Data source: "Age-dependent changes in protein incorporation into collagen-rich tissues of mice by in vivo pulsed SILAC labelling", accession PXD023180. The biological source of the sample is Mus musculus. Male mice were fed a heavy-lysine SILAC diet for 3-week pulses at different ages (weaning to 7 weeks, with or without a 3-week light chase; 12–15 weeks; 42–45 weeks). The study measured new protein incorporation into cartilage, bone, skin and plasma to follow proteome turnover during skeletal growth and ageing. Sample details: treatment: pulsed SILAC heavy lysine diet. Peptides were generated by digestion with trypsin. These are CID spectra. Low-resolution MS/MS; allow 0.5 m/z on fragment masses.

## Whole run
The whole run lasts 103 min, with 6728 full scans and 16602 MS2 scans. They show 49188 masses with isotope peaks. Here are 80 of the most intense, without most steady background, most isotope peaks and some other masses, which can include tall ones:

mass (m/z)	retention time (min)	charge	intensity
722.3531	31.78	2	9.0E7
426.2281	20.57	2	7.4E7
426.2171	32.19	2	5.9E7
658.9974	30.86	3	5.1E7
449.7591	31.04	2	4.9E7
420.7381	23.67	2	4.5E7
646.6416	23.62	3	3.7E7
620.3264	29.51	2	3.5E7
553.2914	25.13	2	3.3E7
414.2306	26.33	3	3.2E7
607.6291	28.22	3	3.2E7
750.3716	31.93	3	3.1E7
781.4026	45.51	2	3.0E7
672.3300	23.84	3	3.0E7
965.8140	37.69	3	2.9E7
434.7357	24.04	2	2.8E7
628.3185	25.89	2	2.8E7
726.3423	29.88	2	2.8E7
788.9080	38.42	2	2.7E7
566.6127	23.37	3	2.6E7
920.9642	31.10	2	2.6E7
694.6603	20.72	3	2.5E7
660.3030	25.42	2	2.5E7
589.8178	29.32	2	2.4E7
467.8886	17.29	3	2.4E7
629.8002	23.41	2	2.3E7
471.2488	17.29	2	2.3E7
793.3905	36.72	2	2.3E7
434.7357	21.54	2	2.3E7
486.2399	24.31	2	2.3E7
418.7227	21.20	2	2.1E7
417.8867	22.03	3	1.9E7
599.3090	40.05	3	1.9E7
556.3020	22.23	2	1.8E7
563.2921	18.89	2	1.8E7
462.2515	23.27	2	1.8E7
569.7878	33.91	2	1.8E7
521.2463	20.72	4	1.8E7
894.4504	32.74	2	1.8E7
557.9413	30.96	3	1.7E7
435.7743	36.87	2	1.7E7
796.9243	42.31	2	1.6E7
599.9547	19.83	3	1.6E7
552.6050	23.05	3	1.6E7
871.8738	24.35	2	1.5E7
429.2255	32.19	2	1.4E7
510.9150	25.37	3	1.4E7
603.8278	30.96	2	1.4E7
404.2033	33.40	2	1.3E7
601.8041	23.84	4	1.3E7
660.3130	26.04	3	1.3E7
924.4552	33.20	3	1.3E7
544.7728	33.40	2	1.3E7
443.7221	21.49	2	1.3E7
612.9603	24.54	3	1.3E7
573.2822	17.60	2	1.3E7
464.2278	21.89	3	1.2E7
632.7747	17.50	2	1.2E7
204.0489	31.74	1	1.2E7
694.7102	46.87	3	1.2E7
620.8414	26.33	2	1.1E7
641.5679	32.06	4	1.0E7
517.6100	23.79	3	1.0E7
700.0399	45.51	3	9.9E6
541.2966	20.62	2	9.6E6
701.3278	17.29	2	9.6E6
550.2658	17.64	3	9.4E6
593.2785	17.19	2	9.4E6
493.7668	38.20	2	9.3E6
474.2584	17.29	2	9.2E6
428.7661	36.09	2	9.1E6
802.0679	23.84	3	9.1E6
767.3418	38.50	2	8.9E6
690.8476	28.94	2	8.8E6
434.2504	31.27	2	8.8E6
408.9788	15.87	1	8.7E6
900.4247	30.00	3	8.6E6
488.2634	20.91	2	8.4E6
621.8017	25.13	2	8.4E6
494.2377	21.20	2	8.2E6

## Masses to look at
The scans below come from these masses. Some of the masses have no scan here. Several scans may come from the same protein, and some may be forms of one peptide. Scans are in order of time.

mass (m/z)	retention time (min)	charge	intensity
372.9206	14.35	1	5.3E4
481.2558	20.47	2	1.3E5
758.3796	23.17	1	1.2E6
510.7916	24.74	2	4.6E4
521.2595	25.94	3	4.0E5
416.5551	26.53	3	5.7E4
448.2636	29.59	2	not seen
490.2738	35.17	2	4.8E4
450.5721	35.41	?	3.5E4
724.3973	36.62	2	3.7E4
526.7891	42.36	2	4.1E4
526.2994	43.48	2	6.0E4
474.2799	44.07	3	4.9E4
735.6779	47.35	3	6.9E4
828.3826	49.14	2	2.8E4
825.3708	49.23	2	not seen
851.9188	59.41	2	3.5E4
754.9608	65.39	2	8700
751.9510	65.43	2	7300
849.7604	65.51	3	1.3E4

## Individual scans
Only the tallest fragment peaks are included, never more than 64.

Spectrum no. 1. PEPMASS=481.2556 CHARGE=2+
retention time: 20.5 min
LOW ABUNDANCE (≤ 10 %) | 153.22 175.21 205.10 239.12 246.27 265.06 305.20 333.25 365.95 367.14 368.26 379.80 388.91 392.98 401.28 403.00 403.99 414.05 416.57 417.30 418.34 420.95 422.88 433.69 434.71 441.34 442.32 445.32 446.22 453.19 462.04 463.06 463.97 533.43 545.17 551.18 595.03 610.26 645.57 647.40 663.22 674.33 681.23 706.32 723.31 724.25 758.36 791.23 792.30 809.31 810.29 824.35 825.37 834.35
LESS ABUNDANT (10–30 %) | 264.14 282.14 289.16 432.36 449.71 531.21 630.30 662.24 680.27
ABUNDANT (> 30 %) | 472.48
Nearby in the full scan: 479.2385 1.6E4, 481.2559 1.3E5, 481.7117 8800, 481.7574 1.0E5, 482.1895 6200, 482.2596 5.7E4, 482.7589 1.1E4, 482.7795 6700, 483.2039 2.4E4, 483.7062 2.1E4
Leading candidate: HTQLAEEK(+6)
Confidence: 99%
Source protein: Myosin-11 (Myh11, O08638)
Explained peaks: b2 at 239.12 | y2-H2O at 264.14 | y2 at 282.14 | y5-H2O^2+ at 289.16 | b3 at 367.14 | parent-H2O^2+ at 472.48 | b5 at 551.18 | b6-H2O at 662.24 | b6 at 680.27 | b6 13C at 681.23 | y6-NH3 at 706.32 | y6 at 723.31 | y6 13C at 724.25 | b7-H2O at 791.23 | b7 at 809.31 | b7 13C at 810.29 | y7 at 824.35 | y7 13C at 825.37

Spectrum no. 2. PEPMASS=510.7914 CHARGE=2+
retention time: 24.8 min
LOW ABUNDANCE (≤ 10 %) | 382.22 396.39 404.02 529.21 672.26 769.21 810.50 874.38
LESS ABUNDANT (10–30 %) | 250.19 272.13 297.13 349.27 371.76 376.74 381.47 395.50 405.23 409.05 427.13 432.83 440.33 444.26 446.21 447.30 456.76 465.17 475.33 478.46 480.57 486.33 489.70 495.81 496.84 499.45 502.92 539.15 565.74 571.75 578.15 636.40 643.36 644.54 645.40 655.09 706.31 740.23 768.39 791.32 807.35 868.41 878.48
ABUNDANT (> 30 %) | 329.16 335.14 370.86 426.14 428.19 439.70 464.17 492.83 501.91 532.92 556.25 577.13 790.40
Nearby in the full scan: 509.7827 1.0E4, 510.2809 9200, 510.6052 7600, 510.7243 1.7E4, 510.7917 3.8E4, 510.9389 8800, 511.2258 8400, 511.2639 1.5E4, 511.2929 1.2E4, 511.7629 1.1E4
Leading candidate: AAAYDK(+6)LEK(+6)
Confidence: 99%
Source protein: Myosin-11 (Myh11, O08638)
Explained peaks: y7^2+ at 439.70 | parent-H2O^2+ at 501.91 | y4 at 529.21 | y5 at 644.54 | y6 at 807.35 | b8 at 868.41 | y7 at 878.48

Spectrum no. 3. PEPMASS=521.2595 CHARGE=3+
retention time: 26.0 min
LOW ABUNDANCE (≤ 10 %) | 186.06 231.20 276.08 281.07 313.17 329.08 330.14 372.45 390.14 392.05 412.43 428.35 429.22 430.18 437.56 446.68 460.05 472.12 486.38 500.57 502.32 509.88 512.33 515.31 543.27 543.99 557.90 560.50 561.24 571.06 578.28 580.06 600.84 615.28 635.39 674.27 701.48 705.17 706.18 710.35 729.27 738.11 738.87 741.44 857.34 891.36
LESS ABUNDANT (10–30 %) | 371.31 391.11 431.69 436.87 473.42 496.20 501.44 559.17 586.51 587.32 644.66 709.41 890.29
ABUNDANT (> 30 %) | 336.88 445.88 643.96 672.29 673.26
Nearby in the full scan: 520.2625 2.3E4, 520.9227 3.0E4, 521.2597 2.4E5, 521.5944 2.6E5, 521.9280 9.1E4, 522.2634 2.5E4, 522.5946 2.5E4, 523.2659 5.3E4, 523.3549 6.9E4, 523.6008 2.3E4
Leading candidate: ITDVIMAFQAMC(cam)R(+6)
Confidence: 45%
Source protein: Myosin-11 (Myh11, O08638), if the peptide is right
Explained peaks: b3 at 330.14 | b4 at 429.22 | y3 at 472.12 | b9-H2O^2+ at 501.44 | parent-H2O^3+ at 515.31 | y4 at 543.27

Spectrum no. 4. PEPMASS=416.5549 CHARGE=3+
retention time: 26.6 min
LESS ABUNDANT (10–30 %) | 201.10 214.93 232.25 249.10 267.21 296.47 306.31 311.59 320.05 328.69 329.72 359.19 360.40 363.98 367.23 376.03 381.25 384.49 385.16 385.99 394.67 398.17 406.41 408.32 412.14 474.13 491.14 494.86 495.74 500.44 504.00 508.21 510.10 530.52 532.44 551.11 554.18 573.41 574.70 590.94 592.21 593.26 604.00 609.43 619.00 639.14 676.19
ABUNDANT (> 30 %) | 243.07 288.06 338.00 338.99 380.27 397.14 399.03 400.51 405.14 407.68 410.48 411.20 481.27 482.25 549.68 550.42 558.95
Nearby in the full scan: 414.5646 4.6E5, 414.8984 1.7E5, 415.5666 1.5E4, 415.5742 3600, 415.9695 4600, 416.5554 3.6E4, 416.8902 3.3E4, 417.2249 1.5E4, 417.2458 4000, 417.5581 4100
Leading candidate: MQHLEQTLNK(+6)
Confidence: 99%
Source protein: Alpha-1-antitrypsin 1-5 (Serpina1e, Q00898) (or a close relative)
Explained peaks: y2 at 267.21 | y3 at 380.27 | b3 at 397.14 | y4 at 481.27 | y4 13C at 482.25 | y8^2+ at 494.86 | y9^2+ at 558.95 | y5 at 609.43

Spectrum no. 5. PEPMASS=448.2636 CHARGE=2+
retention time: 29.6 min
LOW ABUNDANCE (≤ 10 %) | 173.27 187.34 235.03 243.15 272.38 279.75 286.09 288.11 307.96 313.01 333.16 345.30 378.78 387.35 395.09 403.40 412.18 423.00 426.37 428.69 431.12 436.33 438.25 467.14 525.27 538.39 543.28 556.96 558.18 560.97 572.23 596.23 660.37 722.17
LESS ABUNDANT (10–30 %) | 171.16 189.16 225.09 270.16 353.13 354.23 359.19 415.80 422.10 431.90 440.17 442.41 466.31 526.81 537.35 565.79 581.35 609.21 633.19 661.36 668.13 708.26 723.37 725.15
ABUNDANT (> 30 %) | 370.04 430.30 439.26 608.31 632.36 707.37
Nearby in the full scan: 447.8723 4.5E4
Leading candidate: STVAALEAK(+6)
Confidence: 99%
Source protein: Myosin-11 (Myh11, O08638)
Explained peaks: b2-H2O at 171.16 | b2 at 189.16 | b3-H2O at 270.16 | b3 at 288.11 | y3 at 353.13 | y7^2+ at 354.23 | b4 at 359.19 | b5-H2O at 412.18 | b5 at 430.30 | b5 13C at 431.12 | parent-H2O^2+ at 439.26 | y4 at 466.31 | y4 13C at 467.14 | b6-H2O at 525.27 | y5 at 537.35 | y5 13C at 538.39 | b6 at 543.28 | y6 at 608.31 | y6 13C at 609.21 | y7 at 707.37 | y7 13C at 708.26

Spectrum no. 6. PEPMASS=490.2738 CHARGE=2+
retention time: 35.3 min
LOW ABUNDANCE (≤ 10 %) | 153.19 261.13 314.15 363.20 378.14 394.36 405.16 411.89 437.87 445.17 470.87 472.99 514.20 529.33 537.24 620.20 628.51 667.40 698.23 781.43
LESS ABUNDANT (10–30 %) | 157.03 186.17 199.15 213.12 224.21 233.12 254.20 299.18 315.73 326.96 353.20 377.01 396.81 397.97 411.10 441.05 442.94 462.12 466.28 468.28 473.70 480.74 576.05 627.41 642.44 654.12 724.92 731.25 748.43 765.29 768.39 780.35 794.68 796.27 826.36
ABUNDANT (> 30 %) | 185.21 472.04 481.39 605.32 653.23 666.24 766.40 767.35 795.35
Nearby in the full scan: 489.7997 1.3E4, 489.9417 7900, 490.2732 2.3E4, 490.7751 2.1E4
Leading candidate: ALEEALEAK(+6)
Confidence: 99%
Source protein: Myosin-11 (Myh11, O08638) (or a close relative)
Explained peaks: y1 at 153.19 | a2 at 157.03 | b2 at 185.21 | y2 at 224.21 | b3 at 314.15 | y3 at 353.20 | y4 at 466.28 | parent-H2O^2+ at 481.39 | b5 at 514.20 | y5 at 537.24 | b6 at 627.41 | y6 at 666.24 | y6 13C at 667.40 | y7 at 795.35 | y7 13C at 796.27

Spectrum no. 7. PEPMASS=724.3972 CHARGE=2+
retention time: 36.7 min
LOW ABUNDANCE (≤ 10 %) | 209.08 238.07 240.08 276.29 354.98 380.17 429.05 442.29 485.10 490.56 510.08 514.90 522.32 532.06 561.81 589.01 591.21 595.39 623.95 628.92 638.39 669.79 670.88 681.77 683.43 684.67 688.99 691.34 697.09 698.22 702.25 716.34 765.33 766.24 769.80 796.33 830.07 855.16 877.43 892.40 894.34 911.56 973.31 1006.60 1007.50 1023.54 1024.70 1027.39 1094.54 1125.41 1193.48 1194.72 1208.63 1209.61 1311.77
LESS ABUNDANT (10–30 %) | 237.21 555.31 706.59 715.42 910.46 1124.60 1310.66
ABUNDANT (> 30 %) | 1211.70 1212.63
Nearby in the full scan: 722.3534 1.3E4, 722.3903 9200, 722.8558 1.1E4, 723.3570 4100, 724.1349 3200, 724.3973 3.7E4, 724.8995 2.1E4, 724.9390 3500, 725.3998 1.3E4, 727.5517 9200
Leading candidate: HVSTLNIQLSDSK(+6)
Confidence: 99%
Source protein: Myosin-11 (Myh11, O08638)
Explained peaks: a2 at 209.08 | b2 at 237.21 | y2 at 240.08 | y4 at 442.29 | y5 at 555.31 | y6 at 683.43 | parent-H2O^2+ at 715.42 | b7 at 765.33 | y7 at 796.33 | y8-H2O at 892.40 | y8 at 910.46 | y8 13C at 911.56 | b9 at 1006.60 | b9 13C at 1007.50 | y9 at 1023.54 | y9 13C at 1024.70 | y10 at 1124.60 | y10 13C at 1125.41 | b11 at 1208.63 | b11 13C at 1209.61 | y11 at 1211.70 | y11 13C at 1212.63 | y12 at 1310.66 | y12 13C at 1311.77

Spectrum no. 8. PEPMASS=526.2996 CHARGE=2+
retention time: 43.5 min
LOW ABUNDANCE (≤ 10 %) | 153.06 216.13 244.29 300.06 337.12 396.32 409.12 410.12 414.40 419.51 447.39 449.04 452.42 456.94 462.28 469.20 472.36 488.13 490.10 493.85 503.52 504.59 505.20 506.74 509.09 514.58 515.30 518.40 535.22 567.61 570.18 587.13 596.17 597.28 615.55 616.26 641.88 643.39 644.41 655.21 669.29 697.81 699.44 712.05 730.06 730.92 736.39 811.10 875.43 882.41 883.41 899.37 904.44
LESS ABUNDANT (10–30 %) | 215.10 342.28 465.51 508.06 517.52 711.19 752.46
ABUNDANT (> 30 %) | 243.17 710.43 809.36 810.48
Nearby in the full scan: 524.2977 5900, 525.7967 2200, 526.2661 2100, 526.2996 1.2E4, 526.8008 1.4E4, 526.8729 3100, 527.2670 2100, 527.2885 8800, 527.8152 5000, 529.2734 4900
Leading candidate: LEVNMQALK(+6)
Confidence: 99%
Source protein: Myosin-11 (Myh11, O08638)
Explained peaks: y1 at 153.06 | a2 at 215.10 | b2 at 243.17 | y3 at 337.12 | b3 at 342.28 | y4 at 465.51 | parent-H2O^2+ at 517.52 | b5-NH3 at 570.18 | b5 at 587.13 | y6 at 710.43 | y7 at 809.36 | y7 13C at 810.48 | b8-NH3 at 882.41 | b8 at 899.37

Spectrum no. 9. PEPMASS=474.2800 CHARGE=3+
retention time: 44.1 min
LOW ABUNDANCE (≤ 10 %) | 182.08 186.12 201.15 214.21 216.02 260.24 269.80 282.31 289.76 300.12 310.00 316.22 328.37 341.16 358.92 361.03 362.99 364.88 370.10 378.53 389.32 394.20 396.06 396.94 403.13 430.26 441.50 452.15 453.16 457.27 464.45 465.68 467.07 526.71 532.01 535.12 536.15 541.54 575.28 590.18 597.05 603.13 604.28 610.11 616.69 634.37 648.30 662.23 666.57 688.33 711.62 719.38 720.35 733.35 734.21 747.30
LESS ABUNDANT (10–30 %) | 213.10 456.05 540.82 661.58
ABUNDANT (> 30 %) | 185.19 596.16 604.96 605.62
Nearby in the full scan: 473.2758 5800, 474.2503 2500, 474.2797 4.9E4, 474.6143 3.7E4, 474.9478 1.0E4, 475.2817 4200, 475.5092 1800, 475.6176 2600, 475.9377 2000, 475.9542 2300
Leading candidate: VIQYLAVVASSHK(+6)
Confidence: 99%
Source protein: Myosin-11 (Myh11, O08638)
Explained peaks: a2 at 185.19 | b2 at 213.10 | b3 at 341.16 | y10^2+ at 540.82 | y11^2+ at 604.96 | y6 at 634.37 | y12^2+ at 661.58 | b6 at 688.33 | y7 at 733.35

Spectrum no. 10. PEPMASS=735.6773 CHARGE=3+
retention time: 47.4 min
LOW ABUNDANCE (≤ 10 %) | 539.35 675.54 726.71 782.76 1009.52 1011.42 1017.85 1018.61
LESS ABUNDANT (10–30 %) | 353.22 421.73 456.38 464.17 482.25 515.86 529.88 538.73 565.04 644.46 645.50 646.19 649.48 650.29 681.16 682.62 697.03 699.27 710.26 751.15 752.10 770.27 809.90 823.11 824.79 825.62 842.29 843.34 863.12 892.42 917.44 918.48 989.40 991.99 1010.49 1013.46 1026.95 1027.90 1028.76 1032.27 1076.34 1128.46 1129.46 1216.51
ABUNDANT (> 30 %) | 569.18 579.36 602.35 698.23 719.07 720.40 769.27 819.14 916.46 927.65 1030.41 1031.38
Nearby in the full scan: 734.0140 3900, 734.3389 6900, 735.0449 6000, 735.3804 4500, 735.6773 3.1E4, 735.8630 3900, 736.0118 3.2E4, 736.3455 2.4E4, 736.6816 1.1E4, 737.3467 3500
Leading candidate: NHYQAEVFSVNFAESEEAK(+6)
Confidence: 99%
Source protein: Alpha-1-antitrypsin 1-5 (Serpina1e, Q00898) (or a close relative)
Explained peaks: y3 at 353.22 | b7^2+ at 421.73 | y4-H2O at 464.17 | y4 at 482.25 | y9^2+ at 515.86 | b9^2+ at 538.73 | y5 at 569.18 | b10-H2O^2+ at 579.36 | b11^2+ at 645.50 | y6 at 698.23 | y6 13C at 699.27 | b12^2+ at 719.07 | y7 at 769.27 | y7 13C at 770.27 | b14-H2O^2+ at 809.90 | b14^2+ at 819.14 | b7 at 842.29 | b7 13C at 843.34 | y8 at 916.46 | y8 13C at 917.44 | b8 at 989.40 | b18-H2O^2+ at 1017.85 | b18^2+ at 1026.95 | y9 at 1030.41 | y9 13C at 1031.38 | b9 at 1076.34 | y11 at 1216.51

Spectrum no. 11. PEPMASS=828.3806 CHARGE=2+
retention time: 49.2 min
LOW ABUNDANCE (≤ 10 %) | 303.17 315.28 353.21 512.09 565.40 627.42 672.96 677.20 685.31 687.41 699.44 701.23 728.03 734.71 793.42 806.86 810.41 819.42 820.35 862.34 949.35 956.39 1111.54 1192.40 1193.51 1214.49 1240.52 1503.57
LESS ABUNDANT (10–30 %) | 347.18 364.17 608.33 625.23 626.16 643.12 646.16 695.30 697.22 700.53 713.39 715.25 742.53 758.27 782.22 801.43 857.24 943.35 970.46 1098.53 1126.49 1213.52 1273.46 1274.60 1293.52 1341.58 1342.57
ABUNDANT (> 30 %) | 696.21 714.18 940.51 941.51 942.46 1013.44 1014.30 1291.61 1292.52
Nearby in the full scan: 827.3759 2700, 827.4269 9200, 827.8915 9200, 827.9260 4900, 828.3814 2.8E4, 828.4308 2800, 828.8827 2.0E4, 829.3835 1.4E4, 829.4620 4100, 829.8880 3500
Leading candidate: NSLQDQLDEEMEAK(+6)
Confidence: 90%
Source protein: Myosin-11 (Myh11, O08638)
Explained peaks: b3 at 315.28 | y3 at 353.21 | y12^2+ at 728.03 | parent-H2O^2+ at 819.42 | parent-NH3^2+ at 820.35 | y7 at 857.24 | y8 at 970.46 | y9 at 1098.53 | y10 at 1213.52 | y10 13C at 1214.49 | y11 at 1341.58 | y11 13C at 1342.57 | b13 at 1503.57

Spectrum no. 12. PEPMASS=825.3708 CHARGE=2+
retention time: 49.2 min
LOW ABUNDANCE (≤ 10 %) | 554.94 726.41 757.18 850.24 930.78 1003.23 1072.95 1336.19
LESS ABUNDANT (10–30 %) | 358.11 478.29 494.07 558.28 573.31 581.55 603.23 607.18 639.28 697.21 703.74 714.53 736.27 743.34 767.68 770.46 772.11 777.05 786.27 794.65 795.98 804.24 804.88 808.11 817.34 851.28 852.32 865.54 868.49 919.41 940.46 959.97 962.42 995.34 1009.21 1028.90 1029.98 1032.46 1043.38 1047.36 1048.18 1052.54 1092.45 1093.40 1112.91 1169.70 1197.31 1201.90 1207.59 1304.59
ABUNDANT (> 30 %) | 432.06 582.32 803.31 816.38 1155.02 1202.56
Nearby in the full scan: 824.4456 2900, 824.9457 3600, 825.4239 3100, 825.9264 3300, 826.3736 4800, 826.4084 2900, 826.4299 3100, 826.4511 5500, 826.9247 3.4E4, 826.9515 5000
Relative to scan 11, the neutral mass is about 6.02 Da lighter. Shifted by that mass: that scan's y7 to 851.28, y9 to 1092.45, y10 to 1207.59.
Leading candidate: NSLQDQLDEEMEAK
Confidence: 90%
Source protein: Myosin-11 (Myh11, O08638)
Explained peaks: y4 at 478.29 | b5 at 558.28 | y5 at 607.18 | y6 at 736.27 | parent-H2O^2+ at 816.38 | y7 at 851.28 | b9 at 1043.38 | y9 at 1092.45 | y9 13C at 1093.40 | y10 at 1207.59

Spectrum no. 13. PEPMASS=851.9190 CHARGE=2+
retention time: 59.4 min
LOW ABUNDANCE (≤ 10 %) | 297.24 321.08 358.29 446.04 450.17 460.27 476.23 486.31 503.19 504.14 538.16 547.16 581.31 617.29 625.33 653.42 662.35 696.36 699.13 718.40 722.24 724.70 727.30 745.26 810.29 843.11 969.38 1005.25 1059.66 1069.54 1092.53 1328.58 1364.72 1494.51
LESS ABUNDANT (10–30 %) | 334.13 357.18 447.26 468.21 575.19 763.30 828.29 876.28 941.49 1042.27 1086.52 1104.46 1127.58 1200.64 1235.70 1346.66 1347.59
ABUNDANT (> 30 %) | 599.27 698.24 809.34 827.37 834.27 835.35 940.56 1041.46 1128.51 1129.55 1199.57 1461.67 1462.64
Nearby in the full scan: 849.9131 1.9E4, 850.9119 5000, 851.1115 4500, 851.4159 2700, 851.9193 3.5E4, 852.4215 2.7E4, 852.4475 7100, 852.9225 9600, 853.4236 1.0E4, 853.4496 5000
Leading candidate: LQDFASTIEVMEEGK(+6)
Confidence: 99%
Source protein: Myosin-11 (Myh11, O08638)
Explained peaks: y3-H2O at 321.08 | b3 at 357.18 | b3 13C at 358.29 | y4-H2O at 450.17 | y4 at 468.21 | a4 at 476.23 | b4-H2O at 486.31 | b4 at 504.14 | b5 at 575.19 | y5-H2O at 581.31 | y5 at 599.27 | b6 at 662.35 | y6 at 698.24 | y6 13C at 699.13 | b7-H2O at 745.26 | b7 at 763.30 | y7 at 827.37 | y7 13C at 828.29 | parent-H2O^2+ at 843.11 | b8 at 876.28 | y8 at 940.56 | y8 13C at 941.49 | y9 at 1041.46 | y9 13C at 1042.27 | b10-H2O at 1086.52 | b10 at 1104.46 | y10 at 1128.51 | y10 13C at 1129.55 | y11 at 1199.57 | y11 13C at 1200.64 | b11 at 1235.70 | y12-H2O at 1328.58 | y12 at 1346.66 | b12 at 1364.72 | y13 at 1461.67 | y13 13C at 1462.64

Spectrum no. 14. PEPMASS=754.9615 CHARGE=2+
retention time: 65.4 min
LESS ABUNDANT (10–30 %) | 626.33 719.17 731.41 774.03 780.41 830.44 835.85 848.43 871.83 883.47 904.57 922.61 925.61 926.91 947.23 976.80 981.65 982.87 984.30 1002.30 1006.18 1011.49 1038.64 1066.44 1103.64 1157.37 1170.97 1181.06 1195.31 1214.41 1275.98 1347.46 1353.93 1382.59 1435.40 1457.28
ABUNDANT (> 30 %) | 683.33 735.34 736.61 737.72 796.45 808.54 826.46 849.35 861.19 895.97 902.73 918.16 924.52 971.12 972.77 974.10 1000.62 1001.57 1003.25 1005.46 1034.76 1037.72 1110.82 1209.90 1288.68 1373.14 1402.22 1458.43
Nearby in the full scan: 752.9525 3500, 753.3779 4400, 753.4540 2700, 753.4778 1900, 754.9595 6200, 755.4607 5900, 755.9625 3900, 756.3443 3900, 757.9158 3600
Leading candidate: VVSSVLQLGNIVFK(+6)
Confidence: 99%
Source protein: Myosin-11 (Myh11, O08638)
Explained peaks: y5 at 626.33 | y6 at 683.33 | y7 at 796.45 | b8 at 826.46 | b9 at 883.47 | y8 at 924.52 | y8 13C at 925.61 | y9 at 1037.72 | y9 13C at 1038.64

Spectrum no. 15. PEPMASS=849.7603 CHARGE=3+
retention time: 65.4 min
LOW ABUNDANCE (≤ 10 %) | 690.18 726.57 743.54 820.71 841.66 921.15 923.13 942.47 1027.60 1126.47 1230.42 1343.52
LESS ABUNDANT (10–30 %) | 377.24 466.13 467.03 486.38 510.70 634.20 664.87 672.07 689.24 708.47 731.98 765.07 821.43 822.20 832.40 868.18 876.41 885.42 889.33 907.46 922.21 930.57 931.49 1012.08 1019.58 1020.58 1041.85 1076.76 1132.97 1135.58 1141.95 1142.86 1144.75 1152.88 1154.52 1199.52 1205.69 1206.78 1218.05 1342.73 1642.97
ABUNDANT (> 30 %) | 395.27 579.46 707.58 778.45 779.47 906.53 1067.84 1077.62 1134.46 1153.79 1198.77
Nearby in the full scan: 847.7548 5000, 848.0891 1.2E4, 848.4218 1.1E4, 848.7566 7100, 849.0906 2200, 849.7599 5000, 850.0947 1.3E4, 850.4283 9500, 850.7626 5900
Leading candidate: LEGDASDFHEQIADLQAQIAELK(+6)
Confidence: 99%
Source protein: Myosin-11 (Myh11, O08638)
Explained peaks: y3-H2O at 377.24 | y3 at 395.27 | y5 at 579.46 | b12^2+ at 672.07 | y6 or b13^2+ at 707.58 | b14^2+ at 765.07 | y7 at 778.45 | y7 13C at 779.47 | b15^2+ at 821.43 | b16-H2O^2+ at 876.41 | b16^2+ at 885.42 | y8 at 906.53 | y8 13C at 907.46 | b17^2+ at 921.15 | y16^2+ at 930.57 | y9 at 1019.58 | y9 13C at 1020.58 | y10 at 1134.46 | y10 13C at 1135.58 | b21^2+ at 1141.95 | y11 at 1205.69 | y11 13C at 1206.78 | y22^2+ at 1218.05 | b12 at 1342.73

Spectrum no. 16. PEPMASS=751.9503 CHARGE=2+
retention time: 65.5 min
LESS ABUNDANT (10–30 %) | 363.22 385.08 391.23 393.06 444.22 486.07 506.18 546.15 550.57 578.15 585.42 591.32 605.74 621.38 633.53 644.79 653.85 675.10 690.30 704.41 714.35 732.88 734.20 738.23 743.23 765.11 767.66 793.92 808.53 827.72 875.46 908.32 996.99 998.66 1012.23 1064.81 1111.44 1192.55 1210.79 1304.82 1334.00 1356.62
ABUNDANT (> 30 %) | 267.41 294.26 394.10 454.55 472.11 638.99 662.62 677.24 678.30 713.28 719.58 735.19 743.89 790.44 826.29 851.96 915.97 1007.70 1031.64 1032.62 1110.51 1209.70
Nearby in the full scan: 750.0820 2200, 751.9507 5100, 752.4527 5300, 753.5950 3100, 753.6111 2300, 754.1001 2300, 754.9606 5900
Against scan 14, the neutral mass is about 6.02 Da lighter. Shared peaks include that scan's b8. Shifted by that mass: scan 14's y6 to 677.24, y7 to 790.44, y9 to 1031.64.
Leading candidate: VVSSVLQLGNIVFK
Confidence: 99%
Source protein: Myosin-11 (Myh11, O08638)
Explained peaks: y2 at 294.26 | y3 at 393.06 | a5 at 444.22 | b5 at 472.11 | y4 at 506.18 | b6 at 585.42 | y6 at 677.24 | b7 at 713.28 | b7 13C at 714.35 | y7 at 790.44 | b8 at 826.29 | y9 at 1031.64 | b11 at 1110.51 | b11 13C at 1111.44 | b12-NH3 at 1192.55 | b12 at 1209.70 | b12 13C at 1210.79 | y12 at 1304.82 | b13 at 1356.62

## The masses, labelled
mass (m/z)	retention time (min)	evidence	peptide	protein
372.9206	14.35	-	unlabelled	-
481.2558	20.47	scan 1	HTQLAEEK(+6)	Myh11
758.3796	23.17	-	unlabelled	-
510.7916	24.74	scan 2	AAAYDK(+6)LEK(+6)	Myh11
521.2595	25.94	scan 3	ITDVIMAFQAMC(cam)R(+6) (only a guess)	Myh11, if the peptide is right
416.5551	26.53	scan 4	MQHLEQTLNK(+6)	Serpina1e (or a close relative)
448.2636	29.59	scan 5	STVAALEAK(+6)	Myh11
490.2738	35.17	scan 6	ALEEALEAK(+6)	Myh11 (or a close relative)
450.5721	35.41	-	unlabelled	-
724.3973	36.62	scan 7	HVSTLNIQLSDSK(+6)	Myh11
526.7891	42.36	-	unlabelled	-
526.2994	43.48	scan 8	LEVNMQALK(+6)	Myh11
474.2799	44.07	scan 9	VIQYLAVVASSHK(+6)	Myh11
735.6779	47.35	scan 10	NHYQAEVFSVNFAESEEAK(+6)	Serpina1e (or a close relative)
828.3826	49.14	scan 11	NSLQDQLDEEMEAK(+6)	Myh11
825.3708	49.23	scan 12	NSLQDQLDEEMEAK	Myh11
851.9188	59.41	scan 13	LQDFASTIEVMEEGK(+6)	Myh11
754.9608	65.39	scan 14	VVSSVLQLGNIVFK(+6)	Myh11
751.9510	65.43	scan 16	VVSSVLQLGNIVFK	Myh11
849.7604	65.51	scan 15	LEGDASDFHEQIADLQAQIAELK(+6)	Myh11

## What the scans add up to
- Scans 1, 2, 5, 6, 7, 8, 9, 11, 12, 13, 14, 15 and 16: 11 peptides of Myosin-11 (Myh11, O08638). These scans cover residues 191-203, 349-362, 882-889, 1060-1082, 1346-1359, 1365-1377, 1380-1394, 1412-1420, 1491-1499, 1565-1573 and 1814-1822 of its 1972 residues. 1 of the peptides could also come from a close relative. Scan 3 may belong here too.
- Scans 4 and 10: 2 peptides of Alpha-1-antitrypsin 1-5 (Serpina1e, Q00898). These scans cover residues 154-172 and 278-287 of its 413 residues. Each could also come from a close relative.